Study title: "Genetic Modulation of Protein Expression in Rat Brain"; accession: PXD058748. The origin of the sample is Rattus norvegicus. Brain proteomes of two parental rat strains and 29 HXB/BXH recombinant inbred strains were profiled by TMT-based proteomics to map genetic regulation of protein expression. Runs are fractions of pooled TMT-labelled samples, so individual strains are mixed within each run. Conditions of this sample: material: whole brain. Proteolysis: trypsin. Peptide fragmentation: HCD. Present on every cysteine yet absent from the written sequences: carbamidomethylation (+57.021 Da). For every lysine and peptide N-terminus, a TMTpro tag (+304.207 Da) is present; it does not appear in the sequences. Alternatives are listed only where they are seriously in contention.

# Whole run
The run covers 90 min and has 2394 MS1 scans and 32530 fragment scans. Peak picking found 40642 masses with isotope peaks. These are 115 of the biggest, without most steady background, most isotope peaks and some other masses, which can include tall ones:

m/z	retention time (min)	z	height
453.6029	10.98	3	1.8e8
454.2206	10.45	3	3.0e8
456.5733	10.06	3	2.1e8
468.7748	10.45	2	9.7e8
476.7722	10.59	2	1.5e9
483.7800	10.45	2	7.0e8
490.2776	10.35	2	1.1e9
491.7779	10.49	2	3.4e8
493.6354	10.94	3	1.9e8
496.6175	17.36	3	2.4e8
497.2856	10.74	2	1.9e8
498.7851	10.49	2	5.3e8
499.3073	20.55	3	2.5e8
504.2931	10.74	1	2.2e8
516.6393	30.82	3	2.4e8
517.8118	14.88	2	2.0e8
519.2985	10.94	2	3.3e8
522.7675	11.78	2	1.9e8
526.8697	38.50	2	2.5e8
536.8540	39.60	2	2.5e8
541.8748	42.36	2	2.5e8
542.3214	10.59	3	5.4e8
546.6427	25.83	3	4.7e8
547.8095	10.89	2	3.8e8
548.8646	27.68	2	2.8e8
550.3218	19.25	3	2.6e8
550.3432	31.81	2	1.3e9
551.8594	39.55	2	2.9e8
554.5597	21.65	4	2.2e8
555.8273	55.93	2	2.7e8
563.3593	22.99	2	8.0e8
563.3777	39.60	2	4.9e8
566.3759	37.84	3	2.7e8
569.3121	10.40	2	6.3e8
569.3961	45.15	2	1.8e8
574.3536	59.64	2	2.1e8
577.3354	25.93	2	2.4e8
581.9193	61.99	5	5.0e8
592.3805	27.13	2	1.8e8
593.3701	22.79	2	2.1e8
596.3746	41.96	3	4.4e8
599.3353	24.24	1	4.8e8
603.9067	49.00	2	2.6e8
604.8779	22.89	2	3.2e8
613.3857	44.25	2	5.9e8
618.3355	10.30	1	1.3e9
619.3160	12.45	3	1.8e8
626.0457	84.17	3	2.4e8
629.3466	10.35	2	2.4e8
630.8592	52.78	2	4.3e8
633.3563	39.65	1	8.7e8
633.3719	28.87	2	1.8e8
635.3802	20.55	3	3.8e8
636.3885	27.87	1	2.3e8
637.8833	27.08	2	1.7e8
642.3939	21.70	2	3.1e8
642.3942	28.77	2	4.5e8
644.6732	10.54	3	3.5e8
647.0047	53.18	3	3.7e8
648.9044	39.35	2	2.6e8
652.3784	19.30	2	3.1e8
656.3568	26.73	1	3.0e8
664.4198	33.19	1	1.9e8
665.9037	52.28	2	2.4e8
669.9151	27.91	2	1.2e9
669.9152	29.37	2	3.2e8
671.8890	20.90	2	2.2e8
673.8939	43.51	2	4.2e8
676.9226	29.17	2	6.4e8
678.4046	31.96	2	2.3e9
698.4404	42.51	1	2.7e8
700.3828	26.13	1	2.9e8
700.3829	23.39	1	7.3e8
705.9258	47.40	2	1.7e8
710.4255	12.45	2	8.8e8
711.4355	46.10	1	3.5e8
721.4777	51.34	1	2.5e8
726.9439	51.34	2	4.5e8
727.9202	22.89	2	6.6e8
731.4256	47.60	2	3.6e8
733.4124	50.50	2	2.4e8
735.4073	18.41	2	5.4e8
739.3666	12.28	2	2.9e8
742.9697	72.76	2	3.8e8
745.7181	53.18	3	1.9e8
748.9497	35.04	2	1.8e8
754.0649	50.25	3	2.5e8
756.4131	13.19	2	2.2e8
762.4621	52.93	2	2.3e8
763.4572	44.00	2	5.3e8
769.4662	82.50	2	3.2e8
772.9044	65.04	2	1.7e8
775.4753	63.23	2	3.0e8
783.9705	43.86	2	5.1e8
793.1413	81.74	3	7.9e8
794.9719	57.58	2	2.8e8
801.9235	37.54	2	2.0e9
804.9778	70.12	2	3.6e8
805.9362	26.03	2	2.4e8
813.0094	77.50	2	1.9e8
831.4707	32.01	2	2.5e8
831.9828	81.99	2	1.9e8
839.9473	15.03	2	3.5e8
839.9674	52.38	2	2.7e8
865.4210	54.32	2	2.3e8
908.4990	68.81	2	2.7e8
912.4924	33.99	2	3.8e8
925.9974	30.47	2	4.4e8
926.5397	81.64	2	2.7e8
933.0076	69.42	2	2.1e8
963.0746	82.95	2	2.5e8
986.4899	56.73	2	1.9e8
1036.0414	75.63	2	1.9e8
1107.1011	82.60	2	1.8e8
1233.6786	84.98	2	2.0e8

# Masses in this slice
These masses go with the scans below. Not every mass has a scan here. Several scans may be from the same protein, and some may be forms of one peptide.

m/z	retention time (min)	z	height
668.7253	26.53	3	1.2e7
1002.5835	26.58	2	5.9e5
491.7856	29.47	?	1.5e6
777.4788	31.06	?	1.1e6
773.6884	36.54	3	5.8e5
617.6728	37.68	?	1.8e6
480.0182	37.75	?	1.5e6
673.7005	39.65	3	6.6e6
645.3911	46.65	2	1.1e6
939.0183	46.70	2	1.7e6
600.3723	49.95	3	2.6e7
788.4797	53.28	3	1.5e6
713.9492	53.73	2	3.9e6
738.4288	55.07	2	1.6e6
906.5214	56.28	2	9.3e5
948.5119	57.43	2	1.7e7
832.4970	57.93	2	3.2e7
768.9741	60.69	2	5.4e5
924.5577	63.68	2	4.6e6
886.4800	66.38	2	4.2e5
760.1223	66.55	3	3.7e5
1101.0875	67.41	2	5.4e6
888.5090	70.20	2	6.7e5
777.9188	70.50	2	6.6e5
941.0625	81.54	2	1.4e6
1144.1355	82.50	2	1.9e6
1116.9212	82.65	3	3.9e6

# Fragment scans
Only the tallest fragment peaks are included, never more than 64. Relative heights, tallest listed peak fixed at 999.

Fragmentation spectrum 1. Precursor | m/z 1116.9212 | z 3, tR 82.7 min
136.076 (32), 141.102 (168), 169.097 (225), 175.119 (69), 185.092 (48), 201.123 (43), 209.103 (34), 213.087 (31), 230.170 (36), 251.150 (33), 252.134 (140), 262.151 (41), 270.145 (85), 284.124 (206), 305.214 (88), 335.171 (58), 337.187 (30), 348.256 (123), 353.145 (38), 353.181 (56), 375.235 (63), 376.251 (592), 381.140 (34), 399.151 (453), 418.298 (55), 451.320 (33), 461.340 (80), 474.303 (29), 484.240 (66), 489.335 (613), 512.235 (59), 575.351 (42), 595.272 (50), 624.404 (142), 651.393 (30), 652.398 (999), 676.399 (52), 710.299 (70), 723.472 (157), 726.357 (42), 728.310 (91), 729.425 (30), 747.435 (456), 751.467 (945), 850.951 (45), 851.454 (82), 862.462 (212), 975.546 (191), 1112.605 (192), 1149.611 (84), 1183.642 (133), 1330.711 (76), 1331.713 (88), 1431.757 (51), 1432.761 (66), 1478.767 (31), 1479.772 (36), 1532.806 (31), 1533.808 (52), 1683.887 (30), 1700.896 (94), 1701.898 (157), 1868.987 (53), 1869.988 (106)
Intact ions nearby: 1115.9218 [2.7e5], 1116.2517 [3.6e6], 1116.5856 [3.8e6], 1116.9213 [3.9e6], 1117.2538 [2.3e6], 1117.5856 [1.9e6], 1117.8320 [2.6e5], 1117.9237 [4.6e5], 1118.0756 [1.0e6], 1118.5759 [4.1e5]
Proposed peptide: AAQTQQVDLQPQAWPPPDTQVRVDTVR
ID confidence: strong, 90%
Protein: KN motif and ankyrin repeat domain-containing protein 2 (Kank2, D3ZD05)
Fragment matches:
  376.251 b1+
  348.256 a1+
  1869.988 b14+
  305.214 cleaved tag
  175.119 y1+
  375.235 y3+
  676.399 b4+
  575.351 b3+
  1479.772 y13+
  1478.767 b24-H2O++
  1683.887 b13+

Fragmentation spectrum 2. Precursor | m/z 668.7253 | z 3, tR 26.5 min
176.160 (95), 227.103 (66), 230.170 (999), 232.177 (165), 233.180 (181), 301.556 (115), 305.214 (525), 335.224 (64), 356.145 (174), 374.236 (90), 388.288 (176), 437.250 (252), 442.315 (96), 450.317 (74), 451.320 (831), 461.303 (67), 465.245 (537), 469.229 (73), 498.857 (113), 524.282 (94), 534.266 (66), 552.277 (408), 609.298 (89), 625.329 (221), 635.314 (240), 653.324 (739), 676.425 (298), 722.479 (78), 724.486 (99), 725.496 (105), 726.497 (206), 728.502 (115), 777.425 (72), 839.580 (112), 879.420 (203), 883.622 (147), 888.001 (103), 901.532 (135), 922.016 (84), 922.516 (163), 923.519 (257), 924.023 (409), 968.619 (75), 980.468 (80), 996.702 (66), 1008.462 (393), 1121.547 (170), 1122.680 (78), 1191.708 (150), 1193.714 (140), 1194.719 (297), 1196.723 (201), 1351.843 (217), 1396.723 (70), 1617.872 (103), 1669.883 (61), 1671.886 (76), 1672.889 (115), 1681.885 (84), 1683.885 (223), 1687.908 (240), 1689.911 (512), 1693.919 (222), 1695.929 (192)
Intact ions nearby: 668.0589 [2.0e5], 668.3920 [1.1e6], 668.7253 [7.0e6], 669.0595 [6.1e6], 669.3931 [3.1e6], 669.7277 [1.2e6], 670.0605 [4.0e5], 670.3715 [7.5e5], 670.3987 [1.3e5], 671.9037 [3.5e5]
Proposed peptide: CSTPEEIKK
ID confidence: very strong, 99%
Protein: Destrin (Dstn, Q7M0E3)
Fragment matches:
  451.320 y1+
  653.324 b3+
  465.245 b1+
  305.214 cleaved tag
  552.277 b2+
  1008.462 b6+
  676.425 y6++
  437.250 a1+
  635.314 b3-H2O+
  625.329 a3+
  1351.843 y6+
  879.420 b5+
  356.145 int(PEE)
  1121.547 b7+
  883.622 y2+
  901.532 int(PEEIK)
  498.857 y3++
  442.315 y2++
  524.282 a2+
  980.468 a6+
  469.229 int(PEEI)
  777.425 b8++
  227.103 int(PE)
  534.266 b2-H2O+
  996.702 y3+

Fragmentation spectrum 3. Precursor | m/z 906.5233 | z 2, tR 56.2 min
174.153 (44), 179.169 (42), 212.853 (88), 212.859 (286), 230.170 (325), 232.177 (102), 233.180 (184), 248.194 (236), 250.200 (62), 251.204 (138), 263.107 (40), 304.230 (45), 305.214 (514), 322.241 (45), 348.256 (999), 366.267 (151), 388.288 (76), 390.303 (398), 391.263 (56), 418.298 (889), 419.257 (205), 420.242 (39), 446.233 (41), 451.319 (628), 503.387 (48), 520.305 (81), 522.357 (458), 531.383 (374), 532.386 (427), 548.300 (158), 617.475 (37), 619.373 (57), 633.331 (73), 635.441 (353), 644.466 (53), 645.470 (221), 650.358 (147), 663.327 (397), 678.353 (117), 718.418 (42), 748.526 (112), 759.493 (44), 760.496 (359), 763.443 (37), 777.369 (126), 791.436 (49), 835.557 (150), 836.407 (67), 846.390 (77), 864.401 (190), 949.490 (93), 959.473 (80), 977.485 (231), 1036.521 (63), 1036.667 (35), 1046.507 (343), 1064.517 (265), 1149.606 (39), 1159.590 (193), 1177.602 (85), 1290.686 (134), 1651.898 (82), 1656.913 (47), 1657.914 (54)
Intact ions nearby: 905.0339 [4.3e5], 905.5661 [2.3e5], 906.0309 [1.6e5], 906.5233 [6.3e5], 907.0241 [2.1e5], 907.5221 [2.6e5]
Proposed peptide: NEDNSLSILAK
ID confidence: very strong, 99%
Protein: Cadherin-8 (Cdh8, O54800)
Fragment matches:
  451.319 y1+
  305.214 cleaved tag
  522.357 y2+
  663.327 b3+
  635.441 y3+
  1046.507 b7-H2O+
  1064.517 b7+
  977.485 b6+
  419.257 b1+
  1159.590 b8-H2O+
  864.401 b5+
  548.300 b2+
  835.557 y5+
  1290.686 b9+
  777.369 b4+
  748.526 y4+
  949.490 a6+
  1177.602 b8+
  520.305 a2+
  959.473 b6-H2O+
  846.390 b5-H2O+
  836.407 a5+
  1036.521 a7+
  391.263 a1+
  1149.606 a8+

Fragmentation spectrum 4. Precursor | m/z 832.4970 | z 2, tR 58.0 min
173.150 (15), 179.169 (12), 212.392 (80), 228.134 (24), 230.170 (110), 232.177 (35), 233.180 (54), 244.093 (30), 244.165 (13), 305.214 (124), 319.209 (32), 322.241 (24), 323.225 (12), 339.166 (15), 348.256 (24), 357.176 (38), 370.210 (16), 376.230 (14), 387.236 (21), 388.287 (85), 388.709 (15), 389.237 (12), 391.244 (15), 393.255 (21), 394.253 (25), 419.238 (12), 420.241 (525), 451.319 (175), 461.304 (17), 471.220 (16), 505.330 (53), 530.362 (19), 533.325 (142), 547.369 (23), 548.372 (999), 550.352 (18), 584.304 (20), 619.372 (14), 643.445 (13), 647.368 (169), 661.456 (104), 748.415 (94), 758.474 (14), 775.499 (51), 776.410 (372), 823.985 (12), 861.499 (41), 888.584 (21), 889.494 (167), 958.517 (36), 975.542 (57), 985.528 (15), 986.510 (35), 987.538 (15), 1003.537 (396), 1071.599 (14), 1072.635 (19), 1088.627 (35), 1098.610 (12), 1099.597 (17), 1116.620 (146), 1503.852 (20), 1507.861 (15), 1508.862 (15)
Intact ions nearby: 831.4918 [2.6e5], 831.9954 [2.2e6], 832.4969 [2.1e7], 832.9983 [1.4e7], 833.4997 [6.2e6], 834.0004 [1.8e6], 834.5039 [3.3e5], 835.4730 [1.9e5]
Proposed peptide: DINELNLPK
ID confidence: very strong, 99%
Protein: Charged multivesicular body protein 2A (Ube2m, A0A8I5ZYZ8)
Fragment matches:
  548.372 y2+
  420.241 b1+
  1003.537 b6+
  776.410 b4+
  451.319 y1+
  647.368 b3+
  889.494 b5+
  1116.620 b7+
  533.325 b2+
  305.214 cleaved tag
  661.456 y3+
  748.415 a4+
  975.542 a6+
  505.330 a2+
  775.499 y4+
  861.499 a5+
  357.176 int(INE)
  986.510 b6-NH3+
  1088.627 a7+
  244.093 int(NE)
  228.134 int(IN)
  888.584 y5+
  530.362 y2-H2O+
  1099.597 b7-NH3+
  471.220 int(NELN)
  985.528 b6-H2O+
  339.166 int(INE-H2O)
  758.474 y4-NH3+
  619.372 a3+
  643.445 y3-H2O+
  823.985 precursor-NH3++
  1098.610 b7-H2O+

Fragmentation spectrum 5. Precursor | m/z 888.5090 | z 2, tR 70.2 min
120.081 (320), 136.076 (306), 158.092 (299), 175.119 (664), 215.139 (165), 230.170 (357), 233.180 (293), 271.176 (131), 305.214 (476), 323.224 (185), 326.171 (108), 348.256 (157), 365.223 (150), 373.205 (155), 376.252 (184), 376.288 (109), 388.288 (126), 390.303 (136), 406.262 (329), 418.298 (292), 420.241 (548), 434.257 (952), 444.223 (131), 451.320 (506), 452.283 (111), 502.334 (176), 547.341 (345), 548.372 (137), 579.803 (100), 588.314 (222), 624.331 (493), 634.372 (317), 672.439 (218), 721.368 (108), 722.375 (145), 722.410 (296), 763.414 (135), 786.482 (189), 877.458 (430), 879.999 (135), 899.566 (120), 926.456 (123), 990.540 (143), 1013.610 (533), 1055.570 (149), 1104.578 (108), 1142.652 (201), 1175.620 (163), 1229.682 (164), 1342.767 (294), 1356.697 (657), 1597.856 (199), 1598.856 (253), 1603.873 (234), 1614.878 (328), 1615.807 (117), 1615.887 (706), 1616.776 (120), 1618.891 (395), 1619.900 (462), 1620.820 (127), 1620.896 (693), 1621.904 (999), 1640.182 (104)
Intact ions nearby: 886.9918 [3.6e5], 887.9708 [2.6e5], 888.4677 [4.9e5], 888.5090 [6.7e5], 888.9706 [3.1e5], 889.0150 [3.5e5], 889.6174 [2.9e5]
Proposed peptide: ELSENINAVTLLR
ID confidence: very strong, 99%
Protein: Golgin subfamily A member 4 (Golga4, Q5U4E6)
Fragment matches:
  434.257 b1+
  175.119 y1+
  1013.610 y9+
  305.214 cleaved tag
  877.458 b5+
  547.341 b2+
  406.262 a1+
  634.372 b3+
  158.092 y1-NH3+
  1342.767 y12+
  672.439 y6+
  1142.652 y10+
  786.482 y7+
  502.334 y4+
  1229.682 y11+
  1175.620 b8+
  990.540 b6+
  763.414 b4+
  879.999 precursor-NH3++
  271.176 y2-NH3+
  899.566 y8+
  1104.578 b7+

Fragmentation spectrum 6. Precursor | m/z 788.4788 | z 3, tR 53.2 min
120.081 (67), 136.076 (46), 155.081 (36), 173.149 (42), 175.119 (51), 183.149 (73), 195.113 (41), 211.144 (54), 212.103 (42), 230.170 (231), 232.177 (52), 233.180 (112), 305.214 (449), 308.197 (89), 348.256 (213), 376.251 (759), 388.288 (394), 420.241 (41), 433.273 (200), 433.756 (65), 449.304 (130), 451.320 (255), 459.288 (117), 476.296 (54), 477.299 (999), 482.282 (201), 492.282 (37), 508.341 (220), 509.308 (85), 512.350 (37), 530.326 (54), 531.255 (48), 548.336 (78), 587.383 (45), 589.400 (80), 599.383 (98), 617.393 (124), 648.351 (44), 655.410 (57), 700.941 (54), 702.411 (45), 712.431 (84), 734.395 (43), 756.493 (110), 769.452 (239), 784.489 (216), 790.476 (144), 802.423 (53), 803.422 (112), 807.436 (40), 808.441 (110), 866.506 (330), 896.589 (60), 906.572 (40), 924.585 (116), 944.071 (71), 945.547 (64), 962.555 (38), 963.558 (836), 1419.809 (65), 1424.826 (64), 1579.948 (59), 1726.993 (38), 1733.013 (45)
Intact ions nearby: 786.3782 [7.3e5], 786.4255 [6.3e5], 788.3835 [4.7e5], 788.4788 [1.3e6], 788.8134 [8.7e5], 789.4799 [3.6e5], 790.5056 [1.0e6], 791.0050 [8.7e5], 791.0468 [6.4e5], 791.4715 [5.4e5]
Proposed peptide: ATPPIPSKPPGGFGK
ID confidence: very strong, 99%
Protein: SH3 and PX domains 2A (Sh3pxd2a, A0ABK0LP68)
Fragment matches:
  477.299 b2+
  963.558 y7+
  376.251 b1+
  305.214 cleaved tag
  866.506 y6+
  451.320 y1+
  769.452 y5+
  508.341 y2+
  784.489 b5+
  348.256 a1+
  482.282 y7++
  790.476 y10++
  449.304 a2+
  617.393 int(PSK)
  459.288 b2-H2O+
  924.585 int(PPIPSK)
  756.493 a5+
  599.383 int(PSK-H2O)
  308.197 int(PPI)
  712.431 y4+
  183.149 int(PI-CO)
  944.071 y13++
  120.081 F immonium
  433.756 y6++
  1579.948 y10+
  655.410 y3+
  211.144 int(PI)
  700.941 b8++
  212.103 int(PGG)
  195.113 int(PP)
  492.282 int(PPIPS)
  155.081 int(PG)

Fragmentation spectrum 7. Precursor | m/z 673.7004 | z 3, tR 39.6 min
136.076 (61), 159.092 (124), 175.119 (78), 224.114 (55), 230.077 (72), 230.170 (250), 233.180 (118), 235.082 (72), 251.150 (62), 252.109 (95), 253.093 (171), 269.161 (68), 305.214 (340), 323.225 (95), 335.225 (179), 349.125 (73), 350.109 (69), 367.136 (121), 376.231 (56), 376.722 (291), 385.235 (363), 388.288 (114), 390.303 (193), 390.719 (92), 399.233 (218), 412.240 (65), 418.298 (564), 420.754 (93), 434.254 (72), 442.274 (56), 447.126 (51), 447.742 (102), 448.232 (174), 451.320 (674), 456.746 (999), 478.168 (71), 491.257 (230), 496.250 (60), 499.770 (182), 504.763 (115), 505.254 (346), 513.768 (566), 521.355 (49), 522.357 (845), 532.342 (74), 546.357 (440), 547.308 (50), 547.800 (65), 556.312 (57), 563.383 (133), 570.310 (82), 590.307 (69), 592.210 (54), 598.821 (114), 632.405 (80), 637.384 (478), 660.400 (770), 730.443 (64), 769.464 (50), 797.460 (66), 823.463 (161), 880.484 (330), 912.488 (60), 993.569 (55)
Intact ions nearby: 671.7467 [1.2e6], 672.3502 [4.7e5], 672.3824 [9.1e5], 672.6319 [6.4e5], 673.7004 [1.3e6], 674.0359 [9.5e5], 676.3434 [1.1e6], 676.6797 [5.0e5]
Proposed peptide: IQNHDNLGWDAK
ID confidence: very strong, 99%
Protein: Iron-sulfur clusters transporter ABCB7, mitochondrial (Abcb7, Q704E8)
Fragment matches:
  456.746 b5++
  522.357 y2+
  660.400 b3+
  451.320 y1+
  513.768 b6++
  418.298 b1+
  637.384 y3+
  546.357 b2+
  505.254 b6-NH3++
  305.214 cleaved tag
  880.484 y5+
  399.233 b4++
  390.303 a1+
  448.232 b5-NH3++
  253.093 int(HD)
  823.463 y4+
  159.092 W immonium
  367.136 int(NHD)
  504.763 b6-H2O++
  598.821 b8++
  447.742 b5-H2O++
  252.109 int(NH)
  390.719 b4-NH3++
  570.310 b7++
  632.405 a3+
  230.077 int(DN)
  590.307 b8-NH3++
  797.460 b4+
  912.488 b5+
  224.114 int(NH-CO)
  993.569 y6+
  769.464 a4+

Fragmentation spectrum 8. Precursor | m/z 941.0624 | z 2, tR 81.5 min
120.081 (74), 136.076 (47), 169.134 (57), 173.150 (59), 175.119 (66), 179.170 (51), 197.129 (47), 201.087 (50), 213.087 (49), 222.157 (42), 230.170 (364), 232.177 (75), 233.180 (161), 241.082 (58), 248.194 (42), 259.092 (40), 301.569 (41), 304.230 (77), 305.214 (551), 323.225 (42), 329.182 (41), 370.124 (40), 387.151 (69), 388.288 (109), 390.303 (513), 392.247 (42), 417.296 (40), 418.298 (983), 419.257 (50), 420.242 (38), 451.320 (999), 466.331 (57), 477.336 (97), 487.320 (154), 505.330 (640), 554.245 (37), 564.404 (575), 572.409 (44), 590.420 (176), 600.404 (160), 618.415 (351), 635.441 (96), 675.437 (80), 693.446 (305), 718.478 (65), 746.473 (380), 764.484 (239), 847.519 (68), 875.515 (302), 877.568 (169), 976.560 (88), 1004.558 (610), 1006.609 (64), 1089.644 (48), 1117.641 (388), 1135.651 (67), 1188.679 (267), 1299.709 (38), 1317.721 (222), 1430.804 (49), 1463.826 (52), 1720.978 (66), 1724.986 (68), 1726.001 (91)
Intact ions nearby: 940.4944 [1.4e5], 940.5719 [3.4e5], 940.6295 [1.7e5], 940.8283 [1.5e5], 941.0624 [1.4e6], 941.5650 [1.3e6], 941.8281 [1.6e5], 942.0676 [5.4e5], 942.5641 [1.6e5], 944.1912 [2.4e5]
Proposed peptide: LSLQEELAELK
ID confidence: very strong, 99%
Protein: Golgin subfamily A member 4 (Golga4, Q5U4E6)
Fragment matches:
  451.320 y1+
  418.298 b1+
  505.330 b2+
  1004.558 b6+
  564.404 y2+
  305.214 cleaved tag
  390.303 a1+
  1117.641 b7+
  746.473 b4+
  618.415 b3+
  693.446 y3+
  875.515 b5+
  1188.679 b8+
  764.484 y4+
  1317.721 b9+
  590.420 a3+
  877.568 y5+
  600.404 b3-H2O+
  487.320 b2-H2O+
  477.336 a2+
  976.560 a6+
  675.437 y3-H2O+
  387.151 int(QEE)
  847.519 a5+
  1135.651 y7+
  718.478 a4+
  1006.609 y6+
  241.082 int(EE-H2O)
  1463.826 y10+
  201.087 int(AE)
  1430.804 b10+
  1089.644 a7+
  329.182 int(SLQ)
  259.092 int(EE)
  1299.709 b9-H2O+

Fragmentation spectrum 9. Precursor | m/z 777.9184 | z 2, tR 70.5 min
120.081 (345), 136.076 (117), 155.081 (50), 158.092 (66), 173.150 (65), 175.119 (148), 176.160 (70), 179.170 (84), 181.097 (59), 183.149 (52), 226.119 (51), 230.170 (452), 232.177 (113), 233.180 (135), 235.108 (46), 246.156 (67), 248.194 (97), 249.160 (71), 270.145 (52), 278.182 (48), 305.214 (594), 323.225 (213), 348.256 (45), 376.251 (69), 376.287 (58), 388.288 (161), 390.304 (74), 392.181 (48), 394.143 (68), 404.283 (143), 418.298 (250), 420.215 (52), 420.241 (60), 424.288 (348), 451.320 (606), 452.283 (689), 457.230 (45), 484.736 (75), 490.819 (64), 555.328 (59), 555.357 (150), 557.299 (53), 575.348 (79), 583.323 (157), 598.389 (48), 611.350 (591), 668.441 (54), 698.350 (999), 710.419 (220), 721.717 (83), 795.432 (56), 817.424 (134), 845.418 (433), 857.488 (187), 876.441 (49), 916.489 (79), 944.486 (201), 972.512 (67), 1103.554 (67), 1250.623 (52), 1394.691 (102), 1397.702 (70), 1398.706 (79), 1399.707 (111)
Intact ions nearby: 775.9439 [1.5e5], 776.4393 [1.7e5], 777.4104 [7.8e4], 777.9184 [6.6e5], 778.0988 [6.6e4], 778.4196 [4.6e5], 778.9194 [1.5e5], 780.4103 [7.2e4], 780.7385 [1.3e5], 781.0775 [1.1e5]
Proposed peptide: FMDFVCK
ID confidence: very strong, 99%
Protein: Sortilin-related receptor (Sorl1, P0DSP1)
Fragment matches:
  698.350 b3+
  452.283 b1+
  451.320 y1+
  305.214 cleaved tag
  611.350 y2+
  845.418 b4+
  424.288 a1+
  120.081 F immonium
  710.419 y3+
  944.486 b5+
  857.488 y4+
  583.323 b2+
  817.424 a4+
  916.489 a5+
  394.143 int(MDF)
  972.512 y5+
  1103.554 y6+
  555.328 a2+

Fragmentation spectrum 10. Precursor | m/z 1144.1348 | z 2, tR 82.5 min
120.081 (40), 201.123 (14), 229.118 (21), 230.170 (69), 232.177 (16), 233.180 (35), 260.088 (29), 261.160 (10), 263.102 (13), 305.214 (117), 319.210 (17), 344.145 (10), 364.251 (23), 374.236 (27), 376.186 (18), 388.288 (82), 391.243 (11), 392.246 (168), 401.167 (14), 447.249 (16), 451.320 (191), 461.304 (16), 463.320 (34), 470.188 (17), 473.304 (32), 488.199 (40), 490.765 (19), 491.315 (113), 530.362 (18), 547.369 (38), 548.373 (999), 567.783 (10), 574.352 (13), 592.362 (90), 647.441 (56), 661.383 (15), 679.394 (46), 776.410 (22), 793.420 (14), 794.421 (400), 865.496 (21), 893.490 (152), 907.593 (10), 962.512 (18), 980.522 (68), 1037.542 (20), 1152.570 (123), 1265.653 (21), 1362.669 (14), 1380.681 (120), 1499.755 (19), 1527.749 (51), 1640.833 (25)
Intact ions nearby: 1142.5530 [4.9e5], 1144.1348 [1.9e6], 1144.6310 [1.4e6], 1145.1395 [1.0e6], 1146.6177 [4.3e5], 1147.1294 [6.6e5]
Proposed peptide: SVTSDVSGDLDFLVPK
ID confidence: very strong, 99%
Protein: Zinc finger protein 638 (Zfp638, A0ABK0LYF2)
Fragment matches:
  548.373 y2+
  794.421 b5+
  451.320 y1+
  392.246 b1+
  893.490 b6+
  1152.570 b9+
  1380.681 b11+
  305.214 cleaved tag
  491.315 b2+
  592.362 b3+
  980.522 b7+
  647.441 y3+
  1527.749 b12+
  679.394 b4+
  120.081 F immonium
  463.320 a2+
  473.304 b2-H2O+
  260.088 int(SGD)
  1640.833 b13+
  364.251 a1+
  776.410 b5-H2O+
  865.496 a6+
  229.118 int(DL)
  1265.653 b10+
  1037.542 b8+
  1499.755 a12+
  376.186 int(LDF)
  530.362 y2-H2O+
  962.512 b7-H2O+
  661.383 b4-H2O+
  401.167 int(GDLD)
  1362.669 b11-H2O+
  201.123 int(VT)
  574.352 b3-H2O+
  263.102 int(DF)
  907.593 y5+
  344.145 int(DLD)
  261.160 int(FL)

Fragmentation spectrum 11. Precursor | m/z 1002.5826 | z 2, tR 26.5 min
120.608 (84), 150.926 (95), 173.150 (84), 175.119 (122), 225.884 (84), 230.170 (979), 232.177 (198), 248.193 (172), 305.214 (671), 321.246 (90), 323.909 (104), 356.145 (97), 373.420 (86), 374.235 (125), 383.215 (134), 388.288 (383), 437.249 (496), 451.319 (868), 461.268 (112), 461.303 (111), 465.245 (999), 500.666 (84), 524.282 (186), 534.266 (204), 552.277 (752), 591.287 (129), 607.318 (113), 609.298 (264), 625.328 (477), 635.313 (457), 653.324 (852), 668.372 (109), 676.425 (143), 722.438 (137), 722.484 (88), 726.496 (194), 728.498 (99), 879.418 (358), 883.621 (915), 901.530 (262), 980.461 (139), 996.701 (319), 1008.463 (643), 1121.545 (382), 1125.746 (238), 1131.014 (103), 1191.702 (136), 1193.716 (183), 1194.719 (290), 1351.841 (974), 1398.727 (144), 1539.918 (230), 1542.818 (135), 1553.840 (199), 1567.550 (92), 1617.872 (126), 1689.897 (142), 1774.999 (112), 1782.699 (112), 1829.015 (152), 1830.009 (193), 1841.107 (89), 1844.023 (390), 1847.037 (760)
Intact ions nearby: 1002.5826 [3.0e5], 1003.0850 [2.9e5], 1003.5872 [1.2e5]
The same neutral mass as scan 2, in a different charge state and at about the same time. The peaks in common include scan 2's b5+, b6+, b7+, y1+, y2+, y3+, y6+ and y6++.
Proposed peptide: CSTPEEIKK
ID confidence: very strong, 99%
Protein: Destrin (Dstn, Q7M0E3)
Fragment matches:
  465.245 b1+
  1351.841 y6+
  883.621 y2+
  451.319 y1+
  653.324 b3+
  552.277 b2+
  305.214 cleaved tag
  1008.463 b6+
  437.249 a1+
  625.328 a3+
  635.313 b3-H2O+
  1121.545 b7+
  879.418 b5+
  996.701 y3+
  901.530 int(PEEIK)
  1125.746 y4+
  1539.918 y8+
  534.266 b2-H2O+
  1553.840 b8+
  524.282 a2+
  676.425 y6++
  980.461 a6+
  356.145 int(PEE)

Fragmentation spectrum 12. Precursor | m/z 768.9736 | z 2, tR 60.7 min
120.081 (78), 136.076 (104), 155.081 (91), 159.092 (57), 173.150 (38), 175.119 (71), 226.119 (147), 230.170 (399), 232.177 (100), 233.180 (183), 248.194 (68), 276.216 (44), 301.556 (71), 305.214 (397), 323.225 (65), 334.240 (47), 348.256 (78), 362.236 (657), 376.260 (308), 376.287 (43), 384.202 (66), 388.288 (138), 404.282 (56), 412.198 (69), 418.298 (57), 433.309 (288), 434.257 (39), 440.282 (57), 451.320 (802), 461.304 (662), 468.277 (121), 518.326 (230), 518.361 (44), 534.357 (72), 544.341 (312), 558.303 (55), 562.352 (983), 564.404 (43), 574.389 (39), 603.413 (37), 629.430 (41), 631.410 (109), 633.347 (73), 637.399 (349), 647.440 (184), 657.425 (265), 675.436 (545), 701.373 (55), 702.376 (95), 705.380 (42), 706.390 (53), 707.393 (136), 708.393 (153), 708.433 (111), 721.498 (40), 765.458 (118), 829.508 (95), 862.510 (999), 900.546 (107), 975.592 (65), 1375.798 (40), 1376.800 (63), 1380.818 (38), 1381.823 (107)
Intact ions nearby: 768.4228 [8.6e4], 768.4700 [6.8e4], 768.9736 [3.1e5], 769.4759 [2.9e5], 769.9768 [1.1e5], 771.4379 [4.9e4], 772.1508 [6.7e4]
Proposed peptide: GVTLPGAWK
ID confidence: very strong, 99%
Protein: Sodium-dependent proline transporter (Slc6a7, P28573)
Fragment matches:
  862.510 y5+
  562.352 b3+
  451.320 y1+
  461.304 b2+
  362.236 b1+
  675.436 b4+
  305.214 cleaved tag
  637.399 y2+
  544.341 b3-H2O+
  433.309 a2+
  657.425 b4-H2O+
  647.440 a4+
  226.119 int(PGA)
  765.458 y4+
  708.433 y3+
  900.546 b7+
  829.508 b6+
  155.081 int(PG)
  534.357 a3+
  412.198 int(PGAW)
  975.592 y6+
  159.092 W immonium
  334.240 a1+

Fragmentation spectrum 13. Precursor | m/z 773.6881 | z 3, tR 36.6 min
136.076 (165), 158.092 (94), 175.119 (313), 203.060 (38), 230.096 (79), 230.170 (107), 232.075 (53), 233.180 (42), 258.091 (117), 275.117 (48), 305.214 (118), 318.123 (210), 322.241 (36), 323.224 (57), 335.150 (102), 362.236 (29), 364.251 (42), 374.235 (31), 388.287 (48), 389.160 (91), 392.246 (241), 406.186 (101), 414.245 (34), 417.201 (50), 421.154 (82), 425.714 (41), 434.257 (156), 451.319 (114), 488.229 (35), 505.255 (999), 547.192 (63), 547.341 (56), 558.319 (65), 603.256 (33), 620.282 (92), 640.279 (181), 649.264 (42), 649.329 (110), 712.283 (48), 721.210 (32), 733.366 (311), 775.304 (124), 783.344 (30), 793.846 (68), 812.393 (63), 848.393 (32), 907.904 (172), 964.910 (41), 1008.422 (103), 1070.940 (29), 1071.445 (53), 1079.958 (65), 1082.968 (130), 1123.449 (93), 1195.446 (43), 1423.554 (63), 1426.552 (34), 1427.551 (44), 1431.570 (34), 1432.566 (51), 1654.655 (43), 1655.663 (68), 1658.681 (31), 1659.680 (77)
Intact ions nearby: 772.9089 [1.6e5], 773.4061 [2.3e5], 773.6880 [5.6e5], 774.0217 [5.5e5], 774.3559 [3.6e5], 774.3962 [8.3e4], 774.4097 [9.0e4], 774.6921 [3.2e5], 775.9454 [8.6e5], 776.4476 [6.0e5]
Proposed peptide: SPCYIDRDCDLDVACR
ID confidence: very strong, 99%
Protein: Aldehyde dehydrogenase family 3 member A2 (Aldh3a2, P30839)
Fragment matches:
  505.255 y4+
  175.119 y1+
  733.366 y6+
  392.246 b1+
  318.123 y2-NH3+
  640.279 y10++
  907.904 b12++
  136.076 Y immonium
  305.214 cleaved tag
  258.091 int(PC)
  649.329 b3+
  1008.422 y8+
  335.150 y2+
  406.186 y3+
  158.092 y1-NH3+
  1123.449 y9+
  620.282 y5+
  389.160 y3-NH3+
  421.154 int(PCY)
  230.096 int(PC-CO)
  793.846 b10++
  547.192 int(DRDC)
  812.393 b4+
  232.075 int(AC)
  364.251 a1+
  649.264 int(PCYID)
  488.229 y4-NH3+
  603.256 y5-NH3+
  848.393 y7+

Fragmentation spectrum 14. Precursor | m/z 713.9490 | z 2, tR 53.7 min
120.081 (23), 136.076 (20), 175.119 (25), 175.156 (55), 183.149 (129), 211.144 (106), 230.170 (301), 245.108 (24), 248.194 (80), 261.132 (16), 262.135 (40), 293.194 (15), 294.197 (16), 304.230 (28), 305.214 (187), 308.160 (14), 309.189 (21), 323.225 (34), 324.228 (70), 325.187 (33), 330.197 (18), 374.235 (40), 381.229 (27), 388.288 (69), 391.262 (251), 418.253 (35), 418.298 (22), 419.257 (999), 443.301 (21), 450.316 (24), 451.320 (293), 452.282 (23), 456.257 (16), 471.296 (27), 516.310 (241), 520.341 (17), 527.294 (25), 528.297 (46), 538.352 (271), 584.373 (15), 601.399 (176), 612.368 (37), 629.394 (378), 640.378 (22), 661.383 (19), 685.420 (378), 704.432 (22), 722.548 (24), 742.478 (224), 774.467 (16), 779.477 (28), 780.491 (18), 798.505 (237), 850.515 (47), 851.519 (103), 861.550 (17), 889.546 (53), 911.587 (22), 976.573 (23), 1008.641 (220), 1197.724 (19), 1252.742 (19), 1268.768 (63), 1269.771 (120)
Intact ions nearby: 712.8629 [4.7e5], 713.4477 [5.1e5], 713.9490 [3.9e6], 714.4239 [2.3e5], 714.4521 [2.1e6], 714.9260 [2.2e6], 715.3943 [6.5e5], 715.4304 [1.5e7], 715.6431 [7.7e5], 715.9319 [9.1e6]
Proposed peptide: NPIIFSK
ID confidence: very strong, 99%
Protein: Oxaloacetate tautomerase Fahd2a, mitochondrial (Fahd2a, B2RYW9)
Fragment matches:
  419.257 b1+
  629.394 b3+
  685.420 y3+
  451.320 y1+
  538.352 y2+
  391.262 a1+
  516.310 b2+
  798.505 y4+
  742.478 b4+
  1008.641 y6+
  305.214 cleaved tag
  601.399 a3+
  183.149 int(PI-CO)
  211.144 int(PI)
  324.228 int(PII)
  889.546 b5+
  612.368 b3-NH3+
  471.296 int(PIIF)
  976.573 b6+
  120.081 F immonium
  911.587 y5+
  780.491 y4-H2O+
  861.550 a5+
  520.341 y2-H2O+

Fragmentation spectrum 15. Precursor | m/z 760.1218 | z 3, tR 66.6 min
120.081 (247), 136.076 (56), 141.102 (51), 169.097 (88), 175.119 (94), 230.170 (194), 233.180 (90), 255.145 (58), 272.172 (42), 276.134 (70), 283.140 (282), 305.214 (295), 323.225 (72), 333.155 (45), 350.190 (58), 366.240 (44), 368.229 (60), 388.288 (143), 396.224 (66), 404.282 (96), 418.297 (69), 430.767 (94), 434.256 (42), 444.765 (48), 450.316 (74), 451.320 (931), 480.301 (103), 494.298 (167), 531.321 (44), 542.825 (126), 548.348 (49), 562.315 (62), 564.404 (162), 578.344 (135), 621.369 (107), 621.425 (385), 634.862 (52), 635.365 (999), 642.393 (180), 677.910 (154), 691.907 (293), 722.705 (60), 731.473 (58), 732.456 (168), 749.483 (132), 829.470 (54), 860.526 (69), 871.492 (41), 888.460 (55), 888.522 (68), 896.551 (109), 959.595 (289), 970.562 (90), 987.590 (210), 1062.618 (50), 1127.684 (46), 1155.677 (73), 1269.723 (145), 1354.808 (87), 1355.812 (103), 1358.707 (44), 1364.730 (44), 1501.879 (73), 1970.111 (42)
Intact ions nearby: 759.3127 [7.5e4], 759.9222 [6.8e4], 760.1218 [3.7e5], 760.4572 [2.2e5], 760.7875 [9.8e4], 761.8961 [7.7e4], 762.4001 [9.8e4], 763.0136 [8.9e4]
Proposed peptide: SRPGSVVPANLFQGIK
ID confidence: very strong, 99%
Protein: Ubiquitin carboxyl-terminal hydrolase (Usp33, F1LPJ7)
Fragment matches:
  635.365 b10++
  451.320 y1+
  621.425 y3+
  305.214 cleaved tag
  691.907 b11++
  959.595 a7+
  283.140 int(PAN)
  120.081 F immonium
  987.590 b7+
  732.456 y4-NH3+
  494.298 b7++
  564.404 y2+
  1269.723 b10+
  578.344 b9++
  749.483 y4+
  542.825 b8++
  896.551 y5+
  970.562 b7-NH3+
  169.097 int(PA)
  1155.677 b9+
  276.134 int(FQ)
  860.526 a6+
  888.522 b6+
  396.224 int(PANL)
  731.473 y4-H2O+
  829.470 b13++
  141.102 int(PA-CO)
  548.348 b2+
  444.765 b6++
  1127.684 a9+
  333.155 int(FQG)
  531.321 b2-NH3+
  871.492 b6-NH3+

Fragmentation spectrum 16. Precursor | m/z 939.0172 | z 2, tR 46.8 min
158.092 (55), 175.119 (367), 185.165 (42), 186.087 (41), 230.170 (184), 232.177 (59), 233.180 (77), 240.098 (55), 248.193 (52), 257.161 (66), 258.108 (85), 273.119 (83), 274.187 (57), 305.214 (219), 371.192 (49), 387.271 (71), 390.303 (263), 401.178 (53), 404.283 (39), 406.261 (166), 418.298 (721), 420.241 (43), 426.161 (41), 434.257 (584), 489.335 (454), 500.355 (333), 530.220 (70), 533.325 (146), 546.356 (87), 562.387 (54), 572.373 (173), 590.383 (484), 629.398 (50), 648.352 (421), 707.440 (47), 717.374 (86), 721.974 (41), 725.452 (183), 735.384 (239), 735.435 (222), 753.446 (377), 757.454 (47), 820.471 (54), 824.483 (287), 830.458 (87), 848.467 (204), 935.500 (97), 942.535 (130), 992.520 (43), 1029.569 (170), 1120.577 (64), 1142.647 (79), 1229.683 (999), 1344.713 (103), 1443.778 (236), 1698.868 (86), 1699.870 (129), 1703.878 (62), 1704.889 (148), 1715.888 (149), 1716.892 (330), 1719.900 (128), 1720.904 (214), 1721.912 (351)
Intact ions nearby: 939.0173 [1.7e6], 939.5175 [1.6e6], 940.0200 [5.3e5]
Proposed peptide: EVDSISGQQEIIVR
ID confidence: very strong, 99%
Protein: Golgin subfamily A member 4 (Golga4, Q5U4E6)
Fragment matches:
  1229.683 y11+
  434.257 b1+
  648.352 b3+
  175.119 y1+
  500.355 y4+
  735.384 b4+
  1443.778 y13+
  305.214 cleaved tag
  848.467 b5+
  1029.569 y9+
  406.261 a1+
  533.325 b2+
  942.535 y8+
  1344.713 y12+
  935.500 b6+
  830.458 b5-H2O+
  717.374 b4-H2O+
  258.108 int(QE)
  273.119 int(SGQ)
  1142.647 y10+
  387.271 y3+
  257.161 y2-NH3+
  1120.577 b8+
  274.187 y2+
  158.092 y1-NH3+
  240.098 int(QE-H2O)
  820.471 a5+
  401.178 int(SGQQ)
  629.398 y5+
  371.192 int(QEI)
  757.454 y6+
  992.520 b7+
  186.087 int(GQ)

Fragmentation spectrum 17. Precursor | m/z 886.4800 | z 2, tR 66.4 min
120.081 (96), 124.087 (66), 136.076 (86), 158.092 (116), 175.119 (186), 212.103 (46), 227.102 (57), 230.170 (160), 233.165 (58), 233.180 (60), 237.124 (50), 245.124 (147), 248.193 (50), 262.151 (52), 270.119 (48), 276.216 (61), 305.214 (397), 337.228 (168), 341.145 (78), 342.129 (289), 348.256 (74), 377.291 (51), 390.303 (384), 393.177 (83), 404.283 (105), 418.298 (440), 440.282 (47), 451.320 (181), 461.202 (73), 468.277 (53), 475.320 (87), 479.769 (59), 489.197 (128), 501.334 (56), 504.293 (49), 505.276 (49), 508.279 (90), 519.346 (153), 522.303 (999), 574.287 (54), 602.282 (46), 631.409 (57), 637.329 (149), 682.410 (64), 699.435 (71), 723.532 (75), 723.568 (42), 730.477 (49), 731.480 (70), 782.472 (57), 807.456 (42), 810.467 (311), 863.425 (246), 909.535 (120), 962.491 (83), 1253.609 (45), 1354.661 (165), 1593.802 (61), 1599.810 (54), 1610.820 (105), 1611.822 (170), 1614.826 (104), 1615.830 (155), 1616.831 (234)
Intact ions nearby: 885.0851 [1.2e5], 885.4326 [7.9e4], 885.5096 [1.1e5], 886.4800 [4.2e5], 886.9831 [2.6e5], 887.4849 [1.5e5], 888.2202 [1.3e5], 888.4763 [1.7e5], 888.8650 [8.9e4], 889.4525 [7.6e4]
Proposed peptide: ITYQVPEDFISR
ID confidence: very strong, 99%
Protein: NPR2-like, GATOR1 complex subunit (Nprl2, A0A8I5Y165)
Fragment matches:
  522.303 y4+
  418.298 b1+
  305.214 cleaved tag
  390.303 a1+
  810.467 b4+
  342.129 int(PED)
  863.425 y7+
  175.119 y1+
  1354.661 y11+
  519.346 b2+
  637.329 y5+
  245.124 y2-NH3+
  489.197 int(PEDF)
  909.535 b5+
  158.092 y1-NH3+
  120.081 F immonium
  136.076 Y immonium
  962.491 y8+
  393.177 int(TYQ)
  682.410 b3+
  227.102 int(PE)
  782.472 a4+
  501.334 b2-H2O+
  262.151 y2+
  504.293 y4-H2O+
  505.276 y4-NH3+
  602.282 int(PEDFI)
  1253.609 y10+

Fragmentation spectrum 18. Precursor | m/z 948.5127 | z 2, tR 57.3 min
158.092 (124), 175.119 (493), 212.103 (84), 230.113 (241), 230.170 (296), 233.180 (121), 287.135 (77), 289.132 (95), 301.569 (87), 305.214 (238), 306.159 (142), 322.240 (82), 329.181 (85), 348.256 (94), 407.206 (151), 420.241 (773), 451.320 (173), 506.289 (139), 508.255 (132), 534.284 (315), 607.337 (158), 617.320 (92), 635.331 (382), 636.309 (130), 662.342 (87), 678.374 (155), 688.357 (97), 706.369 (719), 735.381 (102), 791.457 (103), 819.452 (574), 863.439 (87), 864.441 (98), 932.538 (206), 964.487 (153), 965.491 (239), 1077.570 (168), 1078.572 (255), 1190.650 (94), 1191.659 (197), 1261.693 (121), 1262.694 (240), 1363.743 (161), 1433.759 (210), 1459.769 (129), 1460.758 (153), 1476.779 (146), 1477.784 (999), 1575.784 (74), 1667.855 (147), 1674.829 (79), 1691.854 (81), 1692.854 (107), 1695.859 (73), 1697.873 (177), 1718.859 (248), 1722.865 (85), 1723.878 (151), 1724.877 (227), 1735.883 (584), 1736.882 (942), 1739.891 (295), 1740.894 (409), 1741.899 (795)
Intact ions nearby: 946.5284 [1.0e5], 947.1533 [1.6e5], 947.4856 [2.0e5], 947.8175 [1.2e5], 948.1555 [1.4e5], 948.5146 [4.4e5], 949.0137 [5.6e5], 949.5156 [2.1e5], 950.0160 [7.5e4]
Proposed peptide: DNTALLTQVQTTMR
ID confidence: very strong, 99%
Protein: Dynactin subunit 2 (Dctn2, Q6AYH5)
Fragment matches:
  420.241 b1+
  706.369 b4+
  819.452 b5+
  175.119 y1+
  635.331 b3+
  534.284 b2+
  305.214 cleaved tag
  932.538 b6+
  1077.570 y9+
  607.337 a3+
  678.374 a4+
  964.487 y8+
  407.206 y3+
  1476.779 y13+
  306.159 y2+
  506.289 a2+
  508.255 y4+
  636.309 y5+
  158.092 y1-NH3+
  1261.693 y11+
  791.457 a5+
  735.381 y6+
  688.357 b4-H2O+
  289.132 y2-NH3+
  1190.650 y10+
  617.320 b3-H2O+
  863.439 y7+
  329.181 int(TQV)
  287.135 int(NTA)

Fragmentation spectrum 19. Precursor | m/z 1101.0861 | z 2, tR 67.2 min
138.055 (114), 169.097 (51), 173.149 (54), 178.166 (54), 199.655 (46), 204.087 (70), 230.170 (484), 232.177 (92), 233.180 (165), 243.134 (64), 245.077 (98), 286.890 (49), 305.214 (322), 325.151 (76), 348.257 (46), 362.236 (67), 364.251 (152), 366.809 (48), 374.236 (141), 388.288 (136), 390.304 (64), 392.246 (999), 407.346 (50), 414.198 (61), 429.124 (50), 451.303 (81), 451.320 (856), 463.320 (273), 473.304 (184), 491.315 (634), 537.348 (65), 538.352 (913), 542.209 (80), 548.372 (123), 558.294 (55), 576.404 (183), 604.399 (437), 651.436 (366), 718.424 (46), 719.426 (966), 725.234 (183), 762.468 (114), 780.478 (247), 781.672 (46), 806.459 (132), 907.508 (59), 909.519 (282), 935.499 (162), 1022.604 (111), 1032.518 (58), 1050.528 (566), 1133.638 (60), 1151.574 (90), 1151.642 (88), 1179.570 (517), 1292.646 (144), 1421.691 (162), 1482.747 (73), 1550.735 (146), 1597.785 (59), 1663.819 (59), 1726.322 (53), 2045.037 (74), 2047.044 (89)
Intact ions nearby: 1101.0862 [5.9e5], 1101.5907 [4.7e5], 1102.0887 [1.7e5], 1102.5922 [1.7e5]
Proposed peptide: SVLDSEDEIEELSK
ID confidence: very strong, 99%
Protein: Chitinase domain-containing protein 1 (Chid1, A0JPQ9)
Fragment matches:
  392.246 b1+
  719.426 b4+
  538.352 y2+
  451.320 y1+
  491.315 b2+
  1050.528 b7+
  1179.570 b8+
  604.399 b3+
  651.436 y3+
  305.214 cleaved tag
  909.519 y5+
  463.320 a2+
  780.478 y4+
  473.304 b2-H2O+
  576.404 a3+
  935.499 b6+
  1421.691 b10+
  364.251 a1+
  1550.735 b11+
  1292.646 b9+
  806.459 b5+
  762.468 y4-H2O+
  1022.604 y6+
  245.077 int(ED)
  1151.574 a8+
  1151.642 y7+
  1482.747 y10+
  243.134 int(EI)
  1133.638 y7-H2O+
  1663.819 b12+
  1597.785 y11+
  907.508 a6+
  1032.518 b7-H2O+

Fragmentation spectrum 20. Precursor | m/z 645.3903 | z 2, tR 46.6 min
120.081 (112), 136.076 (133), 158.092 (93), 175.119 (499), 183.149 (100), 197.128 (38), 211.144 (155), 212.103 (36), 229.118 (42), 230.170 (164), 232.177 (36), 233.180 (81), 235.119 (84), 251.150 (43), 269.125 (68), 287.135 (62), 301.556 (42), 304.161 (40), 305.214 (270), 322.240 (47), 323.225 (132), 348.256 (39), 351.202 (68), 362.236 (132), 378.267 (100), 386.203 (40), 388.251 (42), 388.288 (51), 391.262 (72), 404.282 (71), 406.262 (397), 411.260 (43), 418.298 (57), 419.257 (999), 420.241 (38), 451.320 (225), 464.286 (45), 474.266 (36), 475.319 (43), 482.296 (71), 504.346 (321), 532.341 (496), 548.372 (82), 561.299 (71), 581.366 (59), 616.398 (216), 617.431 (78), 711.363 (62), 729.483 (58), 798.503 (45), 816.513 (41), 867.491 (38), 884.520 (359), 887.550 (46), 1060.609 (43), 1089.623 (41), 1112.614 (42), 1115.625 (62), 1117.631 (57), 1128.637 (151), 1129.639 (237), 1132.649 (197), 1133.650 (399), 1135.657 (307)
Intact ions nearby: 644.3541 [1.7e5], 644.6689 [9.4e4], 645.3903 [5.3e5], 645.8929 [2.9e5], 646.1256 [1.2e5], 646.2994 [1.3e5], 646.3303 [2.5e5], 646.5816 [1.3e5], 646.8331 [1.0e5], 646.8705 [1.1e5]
Proposed peptide: TPLISAVER
ID confidence: very strong, 99%
Protein: Ribonuclease L (2',5'-oligoisoadenylate synthetase-dependent) (Rnasel, A6ICV9)
Fragment matches:
  175.119 y1+
  406.262 b1+
  884.520 y8+
  305.214 cleaved tag
  616.398 b3+
  378.267 a1+
  158.092 y1-NH3+
  561.299 y5+
  482.296 int(PLISA)
  287.135 y2-NH3+
  581.366 int(PLISAV)
  729.483 b4+
  887.550 b6+
  798.503 b5-H2O+
  475.319 a2+
  411.260 int(PLIS)
  816.513 b5+
  386.203 y3-NH3+
  304.161 y2+
  867.491 y8-NH3+
  474.266 y4+

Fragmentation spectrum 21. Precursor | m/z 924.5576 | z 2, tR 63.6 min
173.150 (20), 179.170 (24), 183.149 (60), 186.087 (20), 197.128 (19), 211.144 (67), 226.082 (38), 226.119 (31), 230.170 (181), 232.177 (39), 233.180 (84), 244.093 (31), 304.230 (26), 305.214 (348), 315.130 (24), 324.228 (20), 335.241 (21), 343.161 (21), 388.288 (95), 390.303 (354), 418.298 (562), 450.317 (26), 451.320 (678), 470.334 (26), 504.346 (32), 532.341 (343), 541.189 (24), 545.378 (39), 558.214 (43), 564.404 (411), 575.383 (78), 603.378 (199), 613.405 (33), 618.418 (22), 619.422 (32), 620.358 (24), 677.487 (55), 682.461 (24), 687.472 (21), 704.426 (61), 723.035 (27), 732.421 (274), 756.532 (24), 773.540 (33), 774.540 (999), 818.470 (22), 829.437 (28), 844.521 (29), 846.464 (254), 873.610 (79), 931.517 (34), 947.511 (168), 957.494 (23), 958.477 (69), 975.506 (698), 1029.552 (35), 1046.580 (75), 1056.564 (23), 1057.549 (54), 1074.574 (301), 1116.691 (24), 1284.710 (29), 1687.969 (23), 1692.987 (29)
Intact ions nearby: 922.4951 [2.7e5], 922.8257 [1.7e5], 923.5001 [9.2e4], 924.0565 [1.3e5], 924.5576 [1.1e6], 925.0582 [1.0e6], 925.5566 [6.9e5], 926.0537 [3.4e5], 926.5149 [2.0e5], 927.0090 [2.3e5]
Proposed peptide: INAENEVPILK
ID confidence: very strong, 99%
Protein: Centrosomal protein 170B (Cep170b, D4A1G8)
Fragment matches:
  774.540 y4+
  975.506 b6+
  451.320 y1+
  418.298 b1+
  564.404 y2+
  390.303 a1+
  305.214 cleaved tag
  532.341 b2+
  1074.574 b7+
  732.421 b4+
  846.464 b5+
  603.378 b3+
  947.511 a6+
  873.610 y5+
  575.383 a3+
  1046.580 a7+
  958.477 b6-NH3+
  211.144 int(PI)
  704.426 a4+
  183.149 int(PI-CO)
  677.487 y3+
  1057.549 b7-NH3+
  226.082 int(EN-H2O)
  504.346 a2+
  244.093 int(EN)
  1284.710 b9+
  829.437 b5-NH3+
  315.130 int(NAE)
  1116.691 y7+
  756.532 y4-H2O+
  1056.564 b7-H2O+
  957.494 b6-H2O+
  818.470 a5+
  343.161 int(NEV)
  186.087 int(NA)
  324.228 int(PIL)
  197.128 int(VP)

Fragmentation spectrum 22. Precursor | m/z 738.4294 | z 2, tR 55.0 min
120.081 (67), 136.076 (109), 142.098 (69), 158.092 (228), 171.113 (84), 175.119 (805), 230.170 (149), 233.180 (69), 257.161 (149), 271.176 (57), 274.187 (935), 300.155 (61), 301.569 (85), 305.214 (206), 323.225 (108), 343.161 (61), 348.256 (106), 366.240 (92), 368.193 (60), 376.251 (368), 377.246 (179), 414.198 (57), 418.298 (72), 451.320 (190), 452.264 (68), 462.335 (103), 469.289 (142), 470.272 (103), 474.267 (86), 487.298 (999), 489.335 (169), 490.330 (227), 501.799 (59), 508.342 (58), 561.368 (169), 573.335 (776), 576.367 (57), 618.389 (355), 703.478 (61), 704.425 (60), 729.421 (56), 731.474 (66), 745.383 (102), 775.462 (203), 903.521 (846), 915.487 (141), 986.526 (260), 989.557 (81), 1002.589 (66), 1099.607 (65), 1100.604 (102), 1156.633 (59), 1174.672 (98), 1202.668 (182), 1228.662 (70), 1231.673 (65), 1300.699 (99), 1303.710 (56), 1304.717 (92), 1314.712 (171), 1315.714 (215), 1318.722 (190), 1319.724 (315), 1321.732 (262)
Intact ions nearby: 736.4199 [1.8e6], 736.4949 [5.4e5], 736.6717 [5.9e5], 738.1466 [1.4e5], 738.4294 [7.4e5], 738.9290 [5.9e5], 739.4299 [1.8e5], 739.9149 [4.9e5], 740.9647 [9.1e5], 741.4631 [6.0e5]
Proposed peptide: AISQAVDQALR
ID confidence: very strong, 99%
Protein: Alsin (Als2, P0C5Y8)
Fragment matches:
  487.298 y4+
  175.119 y1+
  376.251 b1+
  158.092 y1-NH3+
  305.214 cleaved tag
  775.462 b5+
  489.335 b2+
  469.289 y4-H2O+
  348.256 a1+
  470.272 y4-NH3+
  1100.604 y10+
  989.557 b7+
  1099.607 b8-H2O+
  343.161 int(VDQ)
  704.425 b4+
  414.198 int(QAVD)
  576.367 b3+
  271.176 y2-NH3+
  729.421 precursor-H2O++

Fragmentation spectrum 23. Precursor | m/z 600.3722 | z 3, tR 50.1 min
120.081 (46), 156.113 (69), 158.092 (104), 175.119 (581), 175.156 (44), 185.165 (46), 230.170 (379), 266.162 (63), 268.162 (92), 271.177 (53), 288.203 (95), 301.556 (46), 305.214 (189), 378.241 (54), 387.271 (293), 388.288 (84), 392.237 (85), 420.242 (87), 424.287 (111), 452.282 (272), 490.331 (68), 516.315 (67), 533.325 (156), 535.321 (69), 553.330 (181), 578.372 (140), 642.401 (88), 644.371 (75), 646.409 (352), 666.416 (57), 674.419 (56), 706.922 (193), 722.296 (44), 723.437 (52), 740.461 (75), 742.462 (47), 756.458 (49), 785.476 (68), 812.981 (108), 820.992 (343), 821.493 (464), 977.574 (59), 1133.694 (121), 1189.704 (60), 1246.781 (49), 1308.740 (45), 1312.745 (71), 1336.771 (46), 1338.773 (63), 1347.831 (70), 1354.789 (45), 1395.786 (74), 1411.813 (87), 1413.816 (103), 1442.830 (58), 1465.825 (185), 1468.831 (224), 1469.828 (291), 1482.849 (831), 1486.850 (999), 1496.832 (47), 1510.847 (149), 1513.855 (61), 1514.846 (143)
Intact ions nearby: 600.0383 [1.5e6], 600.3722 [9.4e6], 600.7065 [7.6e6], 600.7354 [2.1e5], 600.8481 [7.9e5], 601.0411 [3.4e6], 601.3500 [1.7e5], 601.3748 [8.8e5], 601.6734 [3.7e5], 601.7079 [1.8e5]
Proposed peptide: FTLGKQEVIR
ID confidence: very strong, 99%
Protein: Peptidyl-prolyl cis-trans isomerase FKBP1A (Fkbp1a, Q62658)
Fragment matches:
  175.119 y1+
  387.271 y3+
  452.282 b1+
  706.922 b7++
  305.214 cleaved tag
  553.330 b2+
  578.372 b5++
  1133.694 y7+
  424.287 a1+
  158.092 y1-NH3+
  288.203 y2+
  642.401 b6++
  644.371 y5+
  1347.831 y9+
  535.321 b2-H2O+
  516.315 y4+
  666.416 b3+
  674.419 y9++
  271.177 y2-NH3+
  723.437 b4+
  756.458 b8++
  1246.781 y8+
  120.081 F immonium

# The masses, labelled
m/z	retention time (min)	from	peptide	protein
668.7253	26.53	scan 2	CSTPEEIKK	Dstn
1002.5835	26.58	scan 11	CSTPEEIKK	Dstn
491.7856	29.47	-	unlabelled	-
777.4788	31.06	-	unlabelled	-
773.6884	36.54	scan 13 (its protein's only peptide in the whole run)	SPCYIDRDCDLDVACR	Aldh3a2 (rests on one peptide)
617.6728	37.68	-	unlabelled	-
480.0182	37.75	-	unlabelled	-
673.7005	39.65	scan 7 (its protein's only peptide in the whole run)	IQNHDNLGWDAK	Abcb7 (rests on one peptide)
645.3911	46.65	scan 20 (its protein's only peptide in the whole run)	TPLISAVER	Rnasel (rests on one peptide)
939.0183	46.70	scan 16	EVDSISGQQEIIVR	Golga4
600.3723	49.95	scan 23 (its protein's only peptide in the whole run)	FTLGKQEVIR	Fkbp1a (rests on one peptide)
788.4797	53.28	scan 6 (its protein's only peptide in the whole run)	ATPPIPSKPPGGFGK	Sh3pxd2a (rests on one peptide)
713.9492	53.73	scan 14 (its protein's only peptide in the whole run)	NPIIFSK	Fahd2a (rests on one peptide)
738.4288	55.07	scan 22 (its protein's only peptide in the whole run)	AISQAVDQALR	Als2 (rests on one peptide)
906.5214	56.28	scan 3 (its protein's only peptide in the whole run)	NEDNSLSILAK	Cdh8 (rests on one peptide)
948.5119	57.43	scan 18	DNTALLTQVQTTMR	Dctn2
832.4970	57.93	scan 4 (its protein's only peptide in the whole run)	DINELNLPK	Ube2m (rests on one peptide)
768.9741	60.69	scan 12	GVTLPGAWK	Slc6a7
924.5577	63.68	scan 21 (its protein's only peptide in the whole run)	INAENEVPILK	Cep170b (rests on one peptide)
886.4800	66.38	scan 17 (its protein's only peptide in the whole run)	ITYQVPEDFISR	Nprl2 (rests on one peptide)
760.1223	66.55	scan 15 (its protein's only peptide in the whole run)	SRPGSVVPANLFQGIK	Usp33 (rests on one peptide)
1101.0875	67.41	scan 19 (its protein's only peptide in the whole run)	SVLDSEDEIEELSK	Chid1 (rests on one peptide)
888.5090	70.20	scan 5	ELSENINAVTLLR	Golga4
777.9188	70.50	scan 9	FMDFVCK	Sorl1
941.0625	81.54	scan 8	LSLQEELAELK	Golga4
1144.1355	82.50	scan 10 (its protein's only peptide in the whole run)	SVTSDVSGDLDFLVPK	Zfp638 (rests on one peptide)
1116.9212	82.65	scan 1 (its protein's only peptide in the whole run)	AAQTQQVDLQPQAWPPPDTQVRVDTVR	Kank2 (rests on one peptide)

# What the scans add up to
- Scans 5, 8 and 16: 3 peptides of Golgin subfamily A member 4 (Golga4, Q5U4E6). These scans cover residues 781-794, 1192-1202 and 1388-1400 of its 2259 residues.